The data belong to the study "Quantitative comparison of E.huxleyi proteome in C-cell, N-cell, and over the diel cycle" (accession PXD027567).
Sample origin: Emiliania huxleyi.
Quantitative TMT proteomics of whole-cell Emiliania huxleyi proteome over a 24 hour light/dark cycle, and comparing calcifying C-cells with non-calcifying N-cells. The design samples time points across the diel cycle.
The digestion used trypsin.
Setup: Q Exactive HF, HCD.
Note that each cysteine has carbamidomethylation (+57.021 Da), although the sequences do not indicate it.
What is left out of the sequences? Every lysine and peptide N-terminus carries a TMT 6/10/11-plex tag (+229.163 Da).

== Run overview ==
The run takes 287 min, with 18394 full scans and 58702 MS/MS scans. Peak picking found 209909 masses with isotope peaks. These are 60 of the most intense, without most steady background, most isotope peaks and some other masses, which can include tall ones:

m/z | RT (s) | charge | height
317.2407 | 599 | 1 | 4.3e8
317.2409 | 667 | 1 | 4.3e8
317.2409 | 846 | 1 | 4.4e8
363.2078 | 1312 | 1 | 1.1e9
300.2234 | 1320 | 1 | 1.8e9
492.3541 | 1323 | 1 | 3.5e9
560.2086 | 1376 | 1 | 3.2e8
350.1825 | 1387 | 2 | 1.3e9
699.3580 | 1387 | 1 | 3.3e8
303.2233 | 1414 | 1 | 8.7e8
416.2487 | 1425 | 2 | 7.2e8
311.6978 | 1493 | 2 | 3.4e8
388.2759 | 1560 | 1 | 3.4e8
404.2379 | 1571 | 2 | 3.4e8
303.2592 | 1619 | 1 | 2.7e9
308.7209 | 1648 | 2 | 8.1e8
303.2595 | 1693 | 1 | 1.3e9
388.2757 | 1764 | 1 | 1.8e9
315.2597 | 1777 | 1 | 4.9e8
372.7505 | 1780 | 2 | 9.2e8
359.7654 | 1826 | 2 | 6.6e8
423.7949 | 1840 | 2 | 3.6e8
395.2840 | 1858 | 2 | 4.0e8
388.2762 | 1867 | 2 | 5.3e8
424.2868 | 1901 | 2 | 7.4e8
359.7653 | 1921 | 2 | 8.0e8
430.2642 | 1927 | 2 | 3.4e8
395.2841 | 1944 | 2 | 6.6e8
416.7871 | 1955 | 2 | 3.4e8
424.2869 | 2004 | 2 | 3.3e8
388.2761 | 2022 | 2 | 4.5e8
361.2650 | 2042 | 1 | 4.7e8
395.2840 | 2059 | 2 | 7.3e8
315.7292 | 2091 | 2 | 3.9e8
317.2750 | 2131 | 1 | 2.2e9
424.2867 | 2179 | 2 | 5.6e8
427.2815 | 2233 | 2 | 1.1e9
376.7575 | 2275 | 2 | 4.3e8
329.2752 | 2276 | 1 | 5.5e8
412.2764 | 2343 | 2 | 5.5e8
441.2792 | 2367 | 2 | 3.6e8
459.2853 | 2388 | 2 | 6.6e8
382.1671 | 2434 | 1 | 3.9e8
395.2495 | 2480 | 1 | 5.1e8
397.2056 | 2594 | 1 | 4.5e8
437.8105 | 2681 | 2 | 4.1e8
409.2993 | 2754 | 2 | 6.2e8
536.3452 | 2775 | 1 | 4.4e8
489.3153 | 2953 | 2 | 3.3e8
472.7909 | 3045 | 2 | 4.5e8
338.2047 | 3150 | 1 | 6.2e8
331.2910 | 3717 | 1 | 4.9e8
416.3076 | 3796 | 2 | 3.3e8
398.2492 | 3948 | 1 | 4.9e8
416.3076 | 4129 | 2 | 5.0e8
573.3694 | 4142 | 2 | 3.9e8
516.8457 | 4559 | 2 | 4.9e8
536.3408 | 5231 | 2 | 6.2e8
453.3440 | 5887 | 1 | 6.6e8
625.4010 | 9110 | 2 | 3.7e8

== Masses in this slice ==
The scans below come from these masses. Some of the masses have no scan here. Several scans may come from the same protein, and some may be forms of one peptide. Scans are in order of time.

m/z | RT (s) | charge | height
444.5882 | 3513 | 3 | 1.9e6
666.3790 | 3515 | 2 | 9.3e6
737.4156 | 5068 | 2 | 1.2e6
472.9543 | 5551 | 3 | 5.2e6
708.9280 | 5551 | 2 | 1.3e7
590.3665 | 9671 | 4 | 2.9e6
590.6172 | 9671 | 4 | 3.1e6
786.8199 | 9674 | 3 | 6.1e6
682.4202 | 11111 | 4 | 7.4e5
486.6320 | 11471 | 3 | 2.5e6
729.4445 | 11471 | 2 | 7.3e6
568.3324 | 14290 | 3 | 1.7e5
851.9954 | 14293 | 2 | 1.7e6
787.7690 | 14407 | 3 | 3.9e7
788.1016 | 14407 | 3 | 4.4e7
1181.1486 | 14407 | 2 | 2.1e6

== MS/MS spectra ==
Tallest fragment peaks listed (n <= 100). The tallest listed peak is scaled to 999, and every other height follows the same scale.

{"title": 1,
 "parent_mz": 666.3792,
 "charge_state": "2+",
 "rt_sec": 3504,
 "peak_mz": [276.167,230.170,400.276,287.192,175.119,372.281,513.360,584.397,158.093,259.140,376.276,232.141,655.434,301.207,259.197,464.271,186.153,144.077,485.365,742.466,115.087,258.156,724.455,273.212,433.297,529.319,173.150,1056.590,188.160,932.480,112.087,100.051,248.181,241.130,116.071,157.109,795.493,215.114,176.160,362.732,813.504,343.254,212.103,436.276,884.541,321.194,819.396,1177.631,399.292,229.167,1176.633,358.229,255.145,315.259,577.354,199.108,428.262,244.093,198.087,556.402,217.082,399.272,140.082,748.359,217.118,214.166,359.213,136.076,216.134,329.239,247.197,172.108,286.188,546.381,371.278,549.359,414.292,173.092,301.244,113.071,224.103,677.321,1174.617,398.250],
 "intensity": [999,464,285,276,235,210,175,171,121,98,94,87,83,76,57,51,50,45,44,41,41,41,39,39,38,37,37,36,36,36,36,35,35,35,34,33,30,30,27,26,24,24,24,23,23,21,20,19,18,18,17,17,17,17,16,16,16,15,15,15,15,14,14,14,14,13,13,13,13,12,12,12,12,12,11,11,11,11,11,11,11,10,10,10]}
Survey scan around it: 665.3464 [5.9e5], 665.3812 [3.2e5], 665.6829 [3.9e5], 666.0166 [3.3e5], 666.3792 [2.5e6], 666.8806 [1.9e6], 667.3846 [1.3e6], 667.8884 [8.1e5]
Plausible peptides:
1. GIIAASAAGDTR (high)
Source protein: Tr-type G domain-containing protein (EHUX00137_LOCUS26788, A0A6U8P4X7)
Annotation: 112.087 -> imm R-NH3 | 157.109 -> y1-H2O | 158.093 -> y1-NH3 | 175.119 -> y1 | 217.082 -> int. DT | 230.170 -> cleaved tag | 244.093 -> int. AGD | 258.156 -> y2-H2O | 259.140 -> y2-NH3 | 259.197 -> a1 | 276.167 -> y2 | 287.192 -> b1 | 372.281 -> a2 | 400.276 -> b2 | 485.365 -> a3 | 513.360 -> b3 | 556.402 -> a4 | 584.397 -> b4 | 655.434 -> b5 | 677.321 -> y7 | 724.455 -> b6-H2O | 742.466 -> b6 | 748.359 -> y8 | 795.493 -> b7-H2O | 813.504 -> b7 | 819.396 -> y9 | 884.541 -> b8 | 932.480 -> y10 | 1056.590 -> b10

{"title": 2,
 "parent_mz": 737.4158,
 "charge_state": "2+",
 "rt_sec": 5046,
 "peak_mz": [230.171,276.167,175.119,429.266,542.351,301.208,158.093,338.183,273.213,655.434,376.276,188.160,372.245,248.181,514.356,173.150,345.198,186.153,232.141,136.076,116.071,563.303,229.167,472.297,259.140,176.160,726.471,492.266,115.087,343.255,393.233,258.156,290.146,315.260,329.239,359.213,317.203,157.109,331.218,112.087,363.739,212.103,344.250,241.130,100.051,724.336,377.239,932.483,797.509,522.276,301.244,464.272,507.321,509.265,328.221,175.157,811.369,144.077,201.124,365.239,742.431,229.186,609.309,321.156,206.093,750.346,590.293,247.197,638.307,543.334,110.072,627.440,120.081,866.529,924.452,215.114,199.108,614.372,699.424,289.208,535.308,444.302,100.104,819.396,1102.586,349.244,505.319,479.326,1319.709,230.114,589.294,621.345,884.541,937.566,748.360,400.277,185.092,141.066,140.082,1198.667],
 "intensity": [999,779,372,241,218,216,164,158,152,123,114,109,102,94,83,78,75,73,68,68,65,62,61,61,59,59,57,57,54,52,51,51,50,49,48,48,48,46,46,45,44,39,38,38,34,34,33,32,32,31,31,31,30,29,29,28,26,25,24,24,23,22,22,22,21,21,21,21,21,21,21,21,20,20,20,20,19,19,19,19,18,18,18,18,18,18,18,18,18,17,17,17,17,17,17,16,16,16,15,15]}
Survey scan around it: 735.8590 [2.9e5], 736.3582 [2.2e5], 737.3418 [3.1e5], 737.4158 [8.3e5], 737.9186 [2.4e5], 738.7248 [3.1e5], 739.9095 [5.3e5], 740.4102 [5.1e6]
Relative to scan 1, the neutral mass is about 142.07 Da heavier. The peaks in common include that scan's y1, y2, y8, y9 and y10. Shifted by that mass: that scan's b1 to 429.266 (b3 here), b2 to 542.351 (b4 here), b3 to 655.434 (b5 here), b4 to 726.471 (b6 here), b5 to 797.509 (b7 here).
Plausible peptides:
1. AAGIIAASAAGDTR (high)
Source protein: Tr-type G domain-containing protein (EHUX00137_LOCUS26788, A0A6U8P4X7)
Annotation: 112.087 -> imm R-NH3 | 157.109 -> y1-H2O | 158.093 -> y1-NH3 | 175.119 -> y1 | 212.103 -> int. AAS-H2O | 230.114 -> int. AAS | 230.171 -> cleaved tag | 258.156 -> y2-H2O | 259.140 -> y2-NH3 | 273.213 -> a1 | 276.167 -> y2 | 301.208 -> b1 | 344.250 -> a2 | 372.245 -> b2 | 429.266 -> b3 | 514.356 -> a4 | 542.351 -> b4 | 590.293 -> y6 | 627.440 -> a5 | 655.434 -> b5 | 726.471 -> b6 | 748.360 -> y8 | 797.509 -> b7 | 819.396 -> y9 | 866.529 -> b8-H2O | 884.541 -> b8 | 932.483 -> y10 | 937.566 -> b9-H2O | 1102.586 -> y12 | 1198.667 -> b12

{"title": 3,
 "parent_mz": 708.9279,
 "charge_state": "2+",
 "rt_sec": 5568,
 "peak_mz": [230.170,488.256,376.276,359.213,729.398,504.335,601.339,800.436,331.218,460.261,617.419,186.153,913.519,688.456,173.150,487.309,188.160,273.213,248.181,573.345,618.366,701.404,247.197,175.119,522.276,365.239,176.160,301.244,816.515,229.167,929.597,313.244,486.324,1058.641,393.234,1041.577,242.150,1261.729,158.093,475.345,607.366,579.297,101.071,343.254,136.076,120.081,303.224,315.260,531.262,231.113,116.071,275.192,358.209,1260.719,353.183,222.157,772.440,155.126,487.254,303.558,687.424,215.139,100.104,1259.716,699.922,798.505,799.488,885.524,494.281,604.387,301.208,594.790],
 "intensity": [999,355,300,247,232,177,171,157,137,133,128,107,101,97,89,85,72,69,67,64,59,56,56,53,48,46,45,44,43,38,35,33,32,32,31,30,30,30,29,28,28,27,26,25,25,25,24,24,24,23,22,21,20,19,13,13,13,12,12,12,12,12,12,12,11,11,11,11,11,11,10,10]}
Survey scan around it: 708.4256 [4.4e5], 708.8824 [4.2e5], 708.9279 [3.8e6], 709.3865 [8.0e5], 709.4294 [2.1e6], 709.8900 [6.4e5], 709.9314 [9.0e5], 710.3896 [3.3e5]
Plausible peptides:
1. EELQAIQK (high)
Source protein: Tr-type G domain-containing protein (EHUX00137_LOCUS26788, A0A6U8P4X7)
Annotation: 101.071 -> imm Q | 230.170 -> cleaved tag | 242.150 -> int. LQ | 331.218 -> a1 | 359.213 -> b1 | 376.276 -> y1 | 460.261 -> a2 | 486.324 -> y2-H2O | 487.309 -> y2-NH3 | 488.256 -> b2 | 504.335 -> y2 | 573.345 -> a3 | 601.339 -> b3 | 617.419 -> y3 | 688.456 -> y4 | 699.922 -> p-H2O++ | 701.404 -> a4 | 729.398 -> b4 | 772.440 -> a5 | 799.488 -> y5-NH3 | 800.436 -> b5 | 816.515 -> y5 | 885.524 -> a6 | 913.519 -> b6 | 929.597 -> y6 | 1041.577 -> b7 | 1058.641 -> y7

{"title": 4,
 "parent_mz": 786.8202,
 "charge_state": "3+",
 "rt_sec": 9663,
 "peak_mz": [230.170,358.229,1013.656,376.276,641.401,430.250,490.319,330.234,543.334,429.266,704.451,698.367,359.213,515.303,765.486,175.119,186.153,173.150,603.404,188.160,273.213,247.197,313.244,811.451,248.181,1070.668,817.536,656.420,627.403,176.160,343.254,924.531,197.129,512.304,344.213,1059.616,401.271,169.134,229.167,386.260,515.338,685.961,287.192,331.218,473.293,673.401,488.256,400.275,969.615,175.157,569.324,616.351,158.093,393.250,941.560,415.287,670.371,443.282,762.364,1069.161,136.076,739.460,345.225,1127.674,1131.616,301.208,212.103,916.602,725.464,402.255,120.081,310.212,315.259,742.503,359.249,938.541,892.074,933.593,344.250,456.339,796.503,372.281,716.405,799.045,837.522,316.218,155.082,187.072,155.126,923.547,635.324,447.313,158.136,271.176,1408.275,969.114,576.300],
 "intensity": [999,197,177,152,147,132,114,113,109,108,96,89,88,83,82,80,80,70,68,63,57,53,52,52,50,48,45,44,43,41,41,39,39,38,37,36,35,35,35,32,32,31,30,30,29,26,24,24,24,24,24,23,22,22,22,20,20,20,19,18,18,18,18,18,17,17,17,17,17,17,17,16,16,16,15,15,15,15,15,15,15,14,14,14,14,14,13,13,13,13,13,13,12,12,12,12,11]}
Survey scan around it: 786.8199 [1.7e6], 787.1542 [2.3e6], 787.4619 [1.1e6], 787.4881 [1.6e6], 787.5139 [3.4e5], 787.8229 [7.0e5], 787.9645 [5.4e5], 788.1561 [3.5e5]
Plausible peptides:
1. QAM[+15.9949]GELIKPVITINK (high)
Source protein: Tr-type G domain-containing protein (EHUX00137_LOCUS26788, A0A6U8P4X7)
Annotation: 230.170 -> cleaved tag | 310.212 -> int. PVI | 330.234 -> a1 | 344.213 -> y4-NH3++ | 358.229 -> b1 | 359.249 -> y1-NH3 | 376.276 -> y1 | 401.271 -> a2 | 429.266 -> b2 | 473.293 -> y2-NH3 | 490.319 -> y2 | 512.304 -> b3-CH4SO | 569.324 -> b4-CH4SO | 576.300 -> b3 | 603.404 -> y3 | 673.401 -> b8++ | 685.961 -> y8++ | 698.367 -> b5-CH4SO | 704.451 -> y4 | 742.503 -> y9++ | 762.364 -> b5 | 765.486 -> p-CH4SO+++ | 799.045 -> y10++ | 811.451 -> b6-CH4SO | 817.536 -> y5 | 892.074 -> y12++ | 916.602 -> y6 | 924.531 -> b7-CH4SO | 1013.656 -> y7

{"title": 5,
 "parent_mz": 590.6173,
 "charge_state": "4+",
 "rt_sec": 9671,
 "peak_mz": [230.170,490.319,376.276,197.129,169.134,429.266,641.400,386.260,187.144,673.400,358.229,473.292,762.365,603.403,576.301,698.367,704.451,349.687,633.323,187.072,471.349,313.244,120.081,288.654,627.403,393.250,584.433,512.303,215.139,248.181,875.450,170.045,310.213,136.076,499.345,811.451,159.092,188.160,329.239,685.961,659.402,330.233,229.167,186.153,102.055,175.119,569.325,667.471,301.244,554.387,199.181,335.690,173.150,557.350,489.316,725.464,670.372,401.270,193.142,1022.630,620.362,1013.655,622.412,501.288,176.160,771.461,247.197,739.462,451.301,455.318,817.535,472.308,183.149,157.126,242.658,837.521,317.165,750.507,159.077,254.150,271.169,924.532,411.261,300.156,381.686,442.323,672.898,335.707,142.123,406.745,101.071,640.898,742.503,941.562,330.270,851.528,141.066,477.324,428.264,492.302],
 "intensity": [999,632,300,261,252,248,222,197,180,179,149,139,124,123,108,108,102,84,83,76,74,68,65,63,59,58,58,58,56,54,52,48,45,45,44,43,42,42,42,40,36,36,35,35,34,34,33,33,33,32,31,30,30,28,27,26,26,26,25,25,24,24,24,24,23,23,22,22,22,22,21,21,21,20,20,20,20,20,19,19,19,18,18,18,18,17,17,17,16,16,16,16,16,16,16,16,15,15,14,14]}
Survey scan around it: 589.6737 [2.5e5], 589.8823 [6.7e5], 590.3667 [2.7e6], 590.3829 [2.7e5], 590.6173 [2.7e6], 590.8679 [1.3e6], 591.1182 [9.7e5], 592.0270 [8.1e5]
Plausible peptides:
1. QAM[+15.9949]GELIKPVITINK picked at isotope +1 (high)
Source protein: Tr-type G domain-containing protein (EHUX00137_LOCUS26788, A0A6U8P4X7)
Annotation: 101.071 -> imm Q | 102.055 -> imm E | 230.170 -> cleaved tag | 300.156 -> int. GEL | 310.213 -> int. PVI | 330.233 -> a1 | 358.229 -> b1 | 376.276 -> y1 | 401.270 -> a2 | 411.261 -> int. PVIT | 429.266 -> b2 | 472.308 -> y2-H2O | 473.292 -> y2-NH3 | 490.319 -> y2 | 512.303 -> b3-CH4SO | 554.387 -> int. KPV | 569.325 -> b4-CH4SO | 576.301 -> b3 | 584.433 -> int. LIK | 603.403 -> y3 | 633.323 -> b4 | 667.471 -> int. IKPV | 673.400 -> b8++ | 685.961 -> y8++ | 698.367 -> b5-CH4SO | 704.451 -> y4 | 742.503 -> y9++ | 762.365 -> b5 | 771.461 -> b10++ | 811.451 -> b6-CH4SO | 817.535 -> y5 | 875.450 -> b6 | 924.532 -> b7-CH4SO | 1013.655 -> y7

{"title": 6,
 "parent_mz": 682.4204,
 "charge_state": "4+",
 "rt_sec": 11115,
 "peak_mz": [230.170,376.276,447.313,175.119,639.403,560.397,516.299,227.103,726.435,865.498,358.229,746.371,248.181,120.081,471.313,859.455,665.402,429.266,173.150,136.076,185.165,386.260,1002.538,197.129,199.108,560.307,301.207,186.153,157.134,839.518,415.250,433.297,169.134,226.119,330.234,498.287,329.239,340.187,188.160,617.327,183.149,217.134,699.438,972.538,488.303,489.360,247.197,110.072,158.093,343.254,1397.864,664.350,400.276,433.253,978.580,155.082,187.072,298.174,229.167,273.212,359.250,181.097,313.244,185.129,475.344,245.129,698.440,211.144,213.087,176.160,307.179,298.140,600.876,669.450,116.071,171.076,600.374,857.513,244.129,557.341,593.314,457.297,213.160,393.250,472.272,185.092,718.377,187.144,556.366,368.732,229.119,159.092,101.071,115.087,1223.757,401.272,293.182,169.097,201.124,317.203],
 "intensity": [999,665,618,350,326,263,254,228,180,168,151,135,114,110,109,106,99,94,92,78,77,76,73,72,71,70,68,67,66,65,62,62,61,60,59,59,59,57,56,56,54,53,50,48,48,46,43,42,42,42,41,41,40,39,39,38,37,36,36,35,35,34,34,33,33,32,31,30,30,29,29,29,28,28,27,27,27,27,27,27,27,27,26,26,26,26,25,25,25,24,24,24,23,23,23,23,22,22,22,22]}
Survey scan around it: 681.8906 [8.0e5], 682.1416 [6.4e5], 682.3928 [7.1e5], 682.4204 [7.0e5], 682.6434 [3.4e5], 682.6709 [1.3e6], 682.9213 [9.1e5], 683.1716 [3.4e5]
Plausible peptides:
1. QAMGELIKPVITINKLDR (fairly high)
Source protein: Tr-type G domain-containing protein (EHUX00137_LOCUS26788, A0A6U8P4X7)
Annotation: 101.071 -> imm Q | 158.093 -> y1-NH3 | 175.119 -> y1 | 230.170 -> cleaved tag | 330.234 -> a1 | 358.229 -> b1 | 401.272 -> a2 | 429.266 -> b2 | 560.307 -> b3 | 617.327 -> b4 | 665.402 -> b8++ | 699.438 -> y10++ | 718.377 -> a5 | 746.371 -> b5 | 859.455 -> b6 | 972.538 -> b7 | 1397.864 -> y10

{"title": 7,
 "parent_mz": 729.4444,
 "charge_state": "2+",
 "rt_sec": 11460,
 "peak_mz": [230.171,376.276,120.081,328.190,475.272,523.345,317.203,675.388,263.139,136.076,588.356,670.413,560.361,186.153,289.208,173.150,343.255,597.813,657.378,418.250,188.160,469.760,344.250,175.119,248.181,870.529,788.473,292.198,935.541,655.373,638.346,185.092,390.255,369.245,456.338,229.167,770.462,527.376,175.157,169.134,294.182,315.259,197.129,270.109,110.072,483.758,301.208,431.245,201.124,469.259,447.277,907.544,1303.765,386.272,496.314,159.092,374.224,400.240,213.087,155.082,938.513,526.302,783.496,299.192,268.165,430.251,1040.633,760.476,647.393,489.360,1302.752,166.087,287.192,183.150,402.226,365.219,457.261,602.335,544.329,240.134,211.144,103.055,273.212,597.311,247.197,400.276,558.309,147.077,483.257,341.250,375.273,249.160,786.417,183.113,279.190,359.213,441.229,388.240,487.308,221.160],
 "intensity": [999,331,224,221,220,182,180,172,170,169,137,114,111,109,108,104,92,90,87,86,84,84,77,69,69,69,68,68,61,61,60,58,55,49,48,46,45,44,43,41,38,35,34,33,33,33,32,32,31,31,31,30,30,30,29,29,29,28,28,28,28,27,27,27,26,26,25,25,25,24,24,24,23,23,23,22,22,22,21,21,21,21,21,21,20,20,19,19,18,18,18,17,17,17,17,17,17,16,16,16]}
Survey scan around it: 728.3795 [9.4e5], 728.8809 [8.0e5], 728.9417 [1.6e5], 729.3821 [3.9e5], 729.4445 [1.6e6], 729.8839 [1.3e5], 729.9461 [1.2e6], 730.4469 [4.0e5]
Plausible peptides:
1. STGISLFFK (high)
Source protein: Tr-type G domain-containing protein (EHUX00137_LOCUS26788, A0A6U8P4X7)
Annotation: 120.081 -> imm F | 230.171 -> cleaved tag | 289.208 -> a1 | 317.203 -> b1 | 376.276 -> y1 | 390.255 -> a2 | 400.240 -> b2-H2O | 418.250 -> b2 | 447.277 -> a3 | 457.261 -> b3-H2O | 475.272 -> b3 | 523.345 -> y2 | 560.361 -> a4 | 588.356 -> b4 | 647.393 -> a5 | 657.378 -> b5-H2O | 670.413 -> y3 | 675.388 -> b5 | 760.476 -> a6 | 770.462 -> b6-H2O | 783.496 -> y4 | 788.473 -> b6 | 870.529 -> y5 | 907.544 -> a7 | 935.541 -> b7 | 1040.633 -> y7

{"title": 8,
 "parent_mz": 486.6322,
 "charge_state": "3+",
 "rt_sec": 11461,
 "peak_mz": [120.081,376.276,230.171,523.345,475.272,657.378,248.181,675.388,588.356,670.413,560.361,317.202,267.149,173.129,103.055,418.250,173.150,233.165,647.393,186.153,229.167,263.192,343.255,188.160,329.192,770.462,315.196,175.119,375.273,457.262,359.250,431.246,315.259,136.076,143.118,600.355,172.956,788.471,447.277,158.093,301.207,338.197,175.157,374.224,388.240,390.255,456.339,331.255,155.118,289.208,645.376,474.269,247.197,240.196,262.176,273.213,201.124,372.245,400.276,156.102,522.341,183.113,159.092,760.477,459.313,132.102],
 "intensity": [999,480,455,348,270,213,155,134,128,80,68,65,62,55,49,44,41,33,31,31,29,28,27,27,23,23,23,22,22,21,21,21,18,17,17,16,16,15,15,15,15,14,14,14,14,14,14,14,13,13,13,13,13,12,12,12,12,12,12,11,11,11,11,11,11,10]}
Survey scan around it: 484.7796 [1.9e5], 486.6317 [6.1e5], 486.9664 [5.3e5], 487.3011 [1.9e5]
Same neutral mass as scan 7, in a different charge state and at about the same time. The peaks in common include scan 7's b2, b3, b4, b5, b6, y1, y2 and y3.
Plausible peptides:
1. STGISLFFK (high)
Source protein: Tr-type G domain-containing protein (EHUX00137_LOCUS26788, A0A6U8P4X7)
Annotation: 120.081 -> imm F | 173.129 -> int. IS-CO | 183.113 -> int. IS-H2O | 201.124 -> int. IS | 230.171 -> cleaved tag | 262.176 -> y2++ | 289.208 -> a1 | 317.202 -> b1 | 359.250 -> y1-NH3 | 376.276 -> y1 | 390.255 -> a2 | 418.250 -> b2 | 447.277 -> a3 | 457.262 -> b3-H2O | 475.272 -> b3 | 523.345 -> y2 | 560.361 -> a4 | 588.356 -> b4 | 647.393 -> a5 | 657.378 -> b5-H2O | 670.413 -> y3 | 675.388 -> b5 | 760.477 -> a6 | 770.462 -> b6-H2O | 788.471 -> b6

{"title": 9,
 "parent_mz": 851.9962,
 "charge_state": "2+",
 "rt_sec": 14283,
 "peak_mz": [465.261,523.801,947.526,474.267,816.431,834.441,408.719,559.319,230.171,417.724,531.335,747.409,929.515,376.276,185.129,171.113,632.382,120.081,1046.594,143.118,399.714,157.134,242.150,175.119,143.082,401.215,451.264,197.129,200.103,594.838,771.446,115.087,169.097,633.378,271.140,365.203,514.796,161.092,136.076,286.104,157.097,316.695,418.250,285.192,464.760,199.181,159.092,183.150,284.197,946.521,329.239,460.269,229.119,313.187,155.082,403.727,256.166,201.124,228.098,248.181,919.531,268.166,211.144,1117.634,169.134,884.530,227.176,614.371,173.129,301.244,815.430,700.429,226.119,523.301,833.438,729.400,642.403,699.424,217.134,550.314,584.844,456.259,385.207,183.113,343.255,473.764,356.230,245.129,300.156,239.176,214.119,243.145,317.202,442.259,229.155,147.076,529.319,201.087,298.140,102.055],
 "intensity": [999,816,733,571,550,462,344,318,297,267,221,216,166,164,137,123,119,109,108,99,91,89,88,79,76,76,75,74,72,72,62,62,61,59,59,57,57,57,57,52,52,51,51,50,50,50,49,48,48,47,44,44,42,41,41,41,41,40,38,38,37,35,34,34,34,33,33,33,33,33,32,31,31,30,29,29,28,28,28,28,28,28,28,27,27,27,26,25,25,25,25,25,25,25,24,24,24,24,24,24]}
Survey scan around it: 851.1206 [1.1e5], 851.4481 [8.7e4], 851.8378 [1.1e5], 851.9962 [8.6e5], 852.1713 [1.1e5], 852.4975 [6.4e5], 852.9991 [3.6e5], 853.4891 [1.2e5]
Plausible peptides:
1. STLTDSLVAAAGIIAA (high)
Source protein: Tr-type G domain-containing protein (EHUX00137_LOCUS26788, A0A6U8P4X7)
Annotation: 143.082 -> y2-H2O | 161.092 -> y2 | 200.103 -> int. AAG | 214.119 -> int. AAA | 230.171 -> cleaved tag | 242.150 -> int. VAA | 256.166 -> y3-H2O | 271.140 -> int. AAAG | 284.197 -> int. LVA | 313.187 -> int. VAAA | 317.202 -> b1 | 418.250 -> b2 | 531.335 -> b3 | 614.371 -> b4-H2O | 632.382 -> b4 | 729.400 -> b5-H2O | 747.409 -> b5 | 816.431 -> b6-H2O | 834.441 -> b6 | 919.531 -> a7 | 929.515 -> b7-H2O | 947.526 -> b7 | 1046.594 -> b8 | 1117.634 -> b9

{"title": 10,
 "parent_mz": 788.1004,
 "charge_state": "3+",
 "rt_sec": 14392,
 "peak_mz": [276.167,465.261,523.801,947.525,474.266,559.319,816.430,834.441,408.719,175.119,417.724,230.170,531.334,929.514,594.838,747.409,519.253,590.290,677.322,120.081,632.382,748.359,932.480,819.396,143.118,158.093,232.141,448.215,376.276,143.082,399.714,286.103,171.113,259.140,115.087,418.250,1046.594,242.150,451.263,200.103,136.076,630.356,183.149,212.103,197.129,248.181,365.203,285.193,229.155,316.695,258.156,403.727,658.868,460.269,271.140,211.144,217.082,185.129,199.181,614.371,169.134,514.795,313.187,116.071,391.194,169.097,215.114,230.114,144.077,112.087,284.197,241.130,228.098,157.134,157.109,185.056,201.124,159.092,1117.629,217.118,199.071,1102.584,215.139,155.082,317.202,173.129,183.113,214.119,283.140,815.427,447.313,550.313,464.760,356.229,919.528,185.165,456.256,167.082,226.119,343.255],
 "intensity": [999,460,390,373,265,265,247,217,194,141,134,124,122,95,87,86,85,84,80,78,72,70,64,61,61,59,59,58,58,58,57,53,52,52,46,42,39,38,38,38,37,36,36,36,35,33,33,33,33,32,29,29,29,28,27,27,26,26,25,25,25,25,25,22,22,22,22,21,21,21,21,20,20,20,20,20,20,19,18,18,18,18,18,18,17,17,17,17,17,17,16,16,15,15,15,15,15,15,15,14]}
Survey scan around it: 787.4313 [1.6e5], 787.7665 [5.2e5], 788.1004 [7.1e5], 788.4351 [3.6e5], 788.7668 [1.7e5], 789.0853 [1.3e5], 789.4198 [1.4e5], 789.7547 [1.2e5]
Plausible peptides:
1. STLTDSLVAAAGIIAASAAGDTR picked at isotope +1 (high)
Source protein: Tr-type G domain-containing protein (EHUX00137_LOCUS26788, A0A6U8P4X7)
Annotation: 112.087 -> imm R-NH3 | 115.087 -> int. AA-CO | 143.082 -> int. AA | 143.118 -> int. VA-CO | 157.109 -> y1-H2O | 157.134 -> int. IA-CO | 158.093 -> y1-NH3 | 171.113 -> int. VA | 173.129 -> int. SL-CO | 175.119 -> y1 | 183.113 -> int. SL-H2O | 185.129 -> int. IA | 197.129 -> int. TL-H2O | 199.071 -> int. TD-H2O | 200.103 -> int. AAG | 201.124 -> int. SL | 212.103 -> int. AAS-H2O | 214.119 -> int. AAA | 215.139 -> int. TL | 217.082 -> int. TD | 230.114 -> int. AAS | 230.170 -> cleaved tag | 242.150 -> int. VAA | 258.156 -> y2-H2O | 259.140 -> y2-NH3 | 271.140 -> int. AAAG | 276.167 -> y2 | 284.197 -> int. LVA | 313.187 -> int. VAAA | 317.202 -> b1 | 391.194 -> y3 | 418.250 -> b2 | 448.215 -> y4 | 519.253 -> y5 | 531.334 -> b3 | 590.290 -> y6 | 614.371 -> b4-H2O | 632.382 -> b4 | 677.322 -> y7 | 747.409 -> b5 | 748.359 -> y8 | 816.430 -> b6-H2O | 819.396 -> y9 | 834.441 -> b6 | 919.528 -> a7 | 929.514 -> b7-H2O | 932.480 -> y10 | 947.525 -> b7 | 1046.594 -> b8 | 1102.584 -> y12 | 1117.629 -> b9

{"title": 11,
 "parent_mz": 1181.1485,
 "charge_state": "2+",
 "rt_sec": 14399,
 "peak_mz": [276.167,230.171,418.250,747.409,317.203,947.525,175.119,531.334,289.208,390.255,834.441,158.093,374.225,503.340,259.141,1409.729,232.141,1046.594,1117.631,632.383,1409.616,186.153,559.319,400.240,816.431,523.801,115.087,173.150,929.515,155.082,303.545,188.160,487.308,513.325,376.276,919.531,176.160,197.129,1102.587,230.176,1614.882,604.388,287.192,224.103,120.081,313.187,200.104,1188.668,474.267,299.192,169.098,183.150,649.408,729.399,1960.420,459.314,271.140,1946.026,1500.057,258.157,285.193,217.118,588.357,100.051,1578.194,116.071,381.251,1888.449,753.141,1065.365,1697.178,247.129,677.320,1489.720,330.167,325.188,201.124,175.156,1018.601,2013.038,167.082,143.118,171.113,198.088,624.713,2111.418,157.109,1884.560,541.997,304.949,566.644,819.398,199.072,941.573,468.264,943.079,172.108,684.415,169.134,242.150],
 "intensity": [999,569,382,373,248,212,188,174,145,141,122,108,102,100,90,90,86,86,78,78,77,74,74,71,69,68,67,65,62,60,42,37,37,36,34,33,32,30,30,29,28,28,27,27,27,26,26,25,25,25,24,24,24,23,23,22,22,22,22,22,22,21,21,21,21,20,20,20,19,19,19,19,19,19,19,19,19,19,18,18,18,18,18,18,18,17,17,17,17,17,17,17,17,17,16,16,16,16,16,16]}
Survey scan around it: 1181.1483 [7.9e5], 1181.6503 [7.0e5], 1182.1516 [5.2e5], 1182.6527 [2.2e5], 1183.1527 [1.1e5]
Relative to scan 9, this peptide measures about 658.30 Da heavier. Recurring here: scan 9's b2, b3, b4, b5, b6, b7, b8 and b9. Shifted by that mass: that scan's y2 to 819.398 (y9 here).
Plausible peptides:
1. STLTDSLVAAAGIIAASAAGDTR (high)
Source protein: Tr-type G domain-containing protein (EHUX00137_LOCUS26788, A0A6U8P4X7)
Annotation: 143.118 -> int. VA-CO | 157.109 -> y1-H2O | 158.093 -> y1-NH3 | 171.113 -> int. VA | 175.119 -> y1 | 200.104 -> int. AAG | 201.124 -> int. SL | 230.171 -> cleaved tag | 242.150 -> int. VAA | 258.157 -> y2-H2O | 259.141 -> y2-NH3 | 271.140 -> int. AAAG | 276.167 -> y2 | 289.208 -> a1 | 313.187 -> int. VAAA | 317.203 -> b1 | 330.167 -> int. LTD | 390.255 -> a2 | 400.240 -> b2-H2O | 418.250 -> b2 | 503.340 -> a3 | 513.325 -> b3-H2O | 531.334 -> b3 | 604.388 -> a4 | 632.383 -> b4 | 677.320 -> y7 | 729.399 -> b5-H2O | 747.409 -> b5 | 816.431 -> b6-H2O | 819.398 -> y9 | 834.441 -> b6 | 919.531 -> a7 | 929.515 -> b7-H2O | 947.525 -> b7 | 1018.601 -> a8 | 1046.594 -> b8 | 1102.587 -> y12 | 1117.631 -> b9 | 1188.668 -> b10 | 1614.882 -> y18

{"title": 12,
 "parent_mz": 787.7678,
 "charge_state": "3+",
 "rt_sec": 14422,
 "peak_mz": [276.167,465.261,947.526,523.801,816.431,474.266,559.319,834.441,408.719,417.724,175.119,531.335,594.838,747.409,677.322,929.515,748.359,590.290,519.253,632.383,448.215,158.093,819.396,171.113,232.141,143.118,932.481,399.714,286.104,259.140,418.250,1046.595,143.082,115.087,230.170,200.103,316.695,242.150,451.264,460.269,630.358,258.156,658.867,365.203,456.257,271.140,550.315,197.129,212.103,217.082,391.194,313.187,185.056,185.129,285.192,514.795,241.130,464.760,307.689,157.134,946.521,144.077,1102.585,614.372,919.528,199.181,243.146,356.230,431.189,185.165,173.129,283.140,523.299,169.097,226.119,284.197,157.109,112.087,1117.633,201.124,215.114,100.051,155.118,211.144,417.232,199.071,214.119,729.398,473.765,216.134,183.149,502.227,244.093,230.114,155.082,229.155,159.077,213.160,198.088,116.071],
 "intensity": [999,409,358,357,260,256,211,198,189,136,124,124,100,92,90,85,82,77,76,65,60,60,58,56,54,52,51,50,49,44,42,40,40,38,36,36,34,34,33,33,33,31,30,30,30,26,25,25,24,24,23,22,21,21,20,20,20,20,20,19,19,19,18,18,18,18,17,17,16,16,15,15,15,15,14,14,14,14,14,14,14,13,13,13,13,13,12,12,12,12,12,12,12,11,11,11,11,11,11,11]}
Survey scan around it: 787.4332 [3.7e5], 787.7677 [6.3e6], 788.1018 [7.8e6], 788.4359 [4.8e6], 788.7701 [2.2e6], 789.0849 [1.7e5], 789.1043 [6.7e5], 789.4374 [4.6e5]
The same neutral mass as scan 11, at another charge and at about the same time. The peaks in common include that scan's b7, b8, b9, y1, y2, y7, y9 and y12.
Plausible peptides:
1. STLTDSLVAAAGIIAASAAGDTR (high)
Source protein: Tr-type G domain-containing protein (EHUX00137_LOCUS26788, A0A6U8P4X7)
Annotation: 112.087 -> imm R-NH3 | 115.087 -> int. AA-CO | 143.082 -> int. AA | 143.118 -> int. VA-CO | 157.109 -> y1-H2O | 157.134 -> int. IA-CO | 158.093 -> y1-NH3 | 159.077 -> int. AS | 171.113 -> int. VA | 173.129 -> int. SL-CO | 175.119 -> y1 | 185.129 -> int. IA | 185.165 -> int. LV-CO | 199.071 -> int. TD-H2O | 200.103 -> int. AAG | 201.124 -> int. SL | 212.103 -> int. AAS-H2O | 213.160 -> int. LV | 214.119 -> int. AAA | 217.082 -> int. TD | 230.114 -> int. AAS | 230.170 -> cleaved tag | 242.150 -> int. VAA | 244.093 -> int. AGD | 258.156 -> y2-H2O | 259.140 -> y2-NH3 | 271.140 -> int. AAAG | 276.167 -> y2 | 284.197 -> int. LVA | 313.187 -> int. VAAA | 391.194 -> y3 | 418.250 -> b2 | 431.189 -> y4-NH3 | 448.215 -> y4 | 502.227 -> y5-NH3 | 519.253 -> y5 | 531.335 -> b3 | 590.290 -> y6 | 614.372 -> b4-H2O | 632.383 -> b4 | 677.322 -> y7 | 729.398 -> b5-H2O | 747.409 -> b5 | 748.359 -> y8 | 816.431 -> b6-H2O | 819.396 -> y9 | 834.441 -> b6 | 919.528 -> a7 | 929.515 -> b7-H2O | 932.481 -> y10 | 947.526 -> b7 | 1046.595 -> b8 | 1102.585 -> y12 | 1117.633 -> b9

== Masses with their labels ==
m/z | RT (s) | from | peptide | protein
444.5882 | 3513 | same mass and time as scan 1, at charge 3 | GIIAASAAGDTR | Tr-type G domain-containing protein (A0A6U8P4X7)
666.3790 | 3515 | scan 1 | GIIAASAAGDTR | Tr-type G domain-containing protein (A0A6U8P4X7)
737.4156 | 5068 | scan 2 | AAGIIAASAAGDTR | Tr-type G domain-containing protein (A0A6U8P4X7)
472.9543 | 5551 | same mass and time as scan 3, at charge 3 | EELQAIQK | Tr-type G domain-containing protein (A0A6U8P4X7)
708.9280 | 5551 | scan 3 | EELQAIQK | Tr-type G domain-containing protein (A0A6U8P4X7)
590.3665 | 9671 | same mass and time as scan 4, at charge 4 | QAM[+15.9949]GELIKPVITINK | Tr-type G domain-containing protein (A0A6U8P4X7)
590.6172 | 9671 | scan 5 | QAM[+15.9949]GELIKPVITINK picked at isotope +1 | Tr-type G domain-containing protein (A0A6U8P4X7)
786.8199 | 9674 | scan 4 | QAM[+15.9949]GELIKPVITINK | Tr-type G domain-containing protein (A0A6U8P4X7)
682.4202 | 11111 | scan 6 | QAMGELIKPVITINKLDR | Tr-type G domain-containing protein (A0A6U8P4X7)
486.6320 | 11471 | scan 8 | STGISLFFK | Tr-type G domain-containing protein (A0A6U8P4X7)
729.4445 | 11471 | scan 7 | STGISLFFK | Tr-type G domain-containing protein (A0A6U8P4X7)
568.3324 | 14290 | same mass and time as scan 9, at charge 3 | STLTDSLVAAAGIIAA | Tr-type G domain-containing protein (A0A6U8P4X7)
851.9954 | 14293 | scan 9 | STLTDSLVAAAGIIAA | Tr-type G domain-containing protein (A0A6U8P4X7)
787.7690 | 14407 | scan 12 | STLTDSLVAAAGIIAASAAGDTR | Tr-type G domain-containing protein (A0A6U8P4X7)
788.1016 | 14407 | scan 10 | STLTDSLVAAAGIIAASAAGDTR picked at isotope +1 | Tr-type G domain-containing protein (A0A6U8P4X7)
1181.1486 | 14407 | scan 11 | STLTDSLVAAAGIIAASAAGDTR | Tr-type G domain-containing protein (A0A6U8P4X7)

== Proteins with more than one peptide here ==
- Scans 1, 2, 3, 4, 5, 6, 7, 8, 9, 10, 11 and 12: 8 peptides of Tr-type G domain-containing protein (EHUX00137_LOCUS26788, A0A6U8P4X7). These scans cover residues 7-14, 33-55, 72-80 and 143-160 of its 849 residues.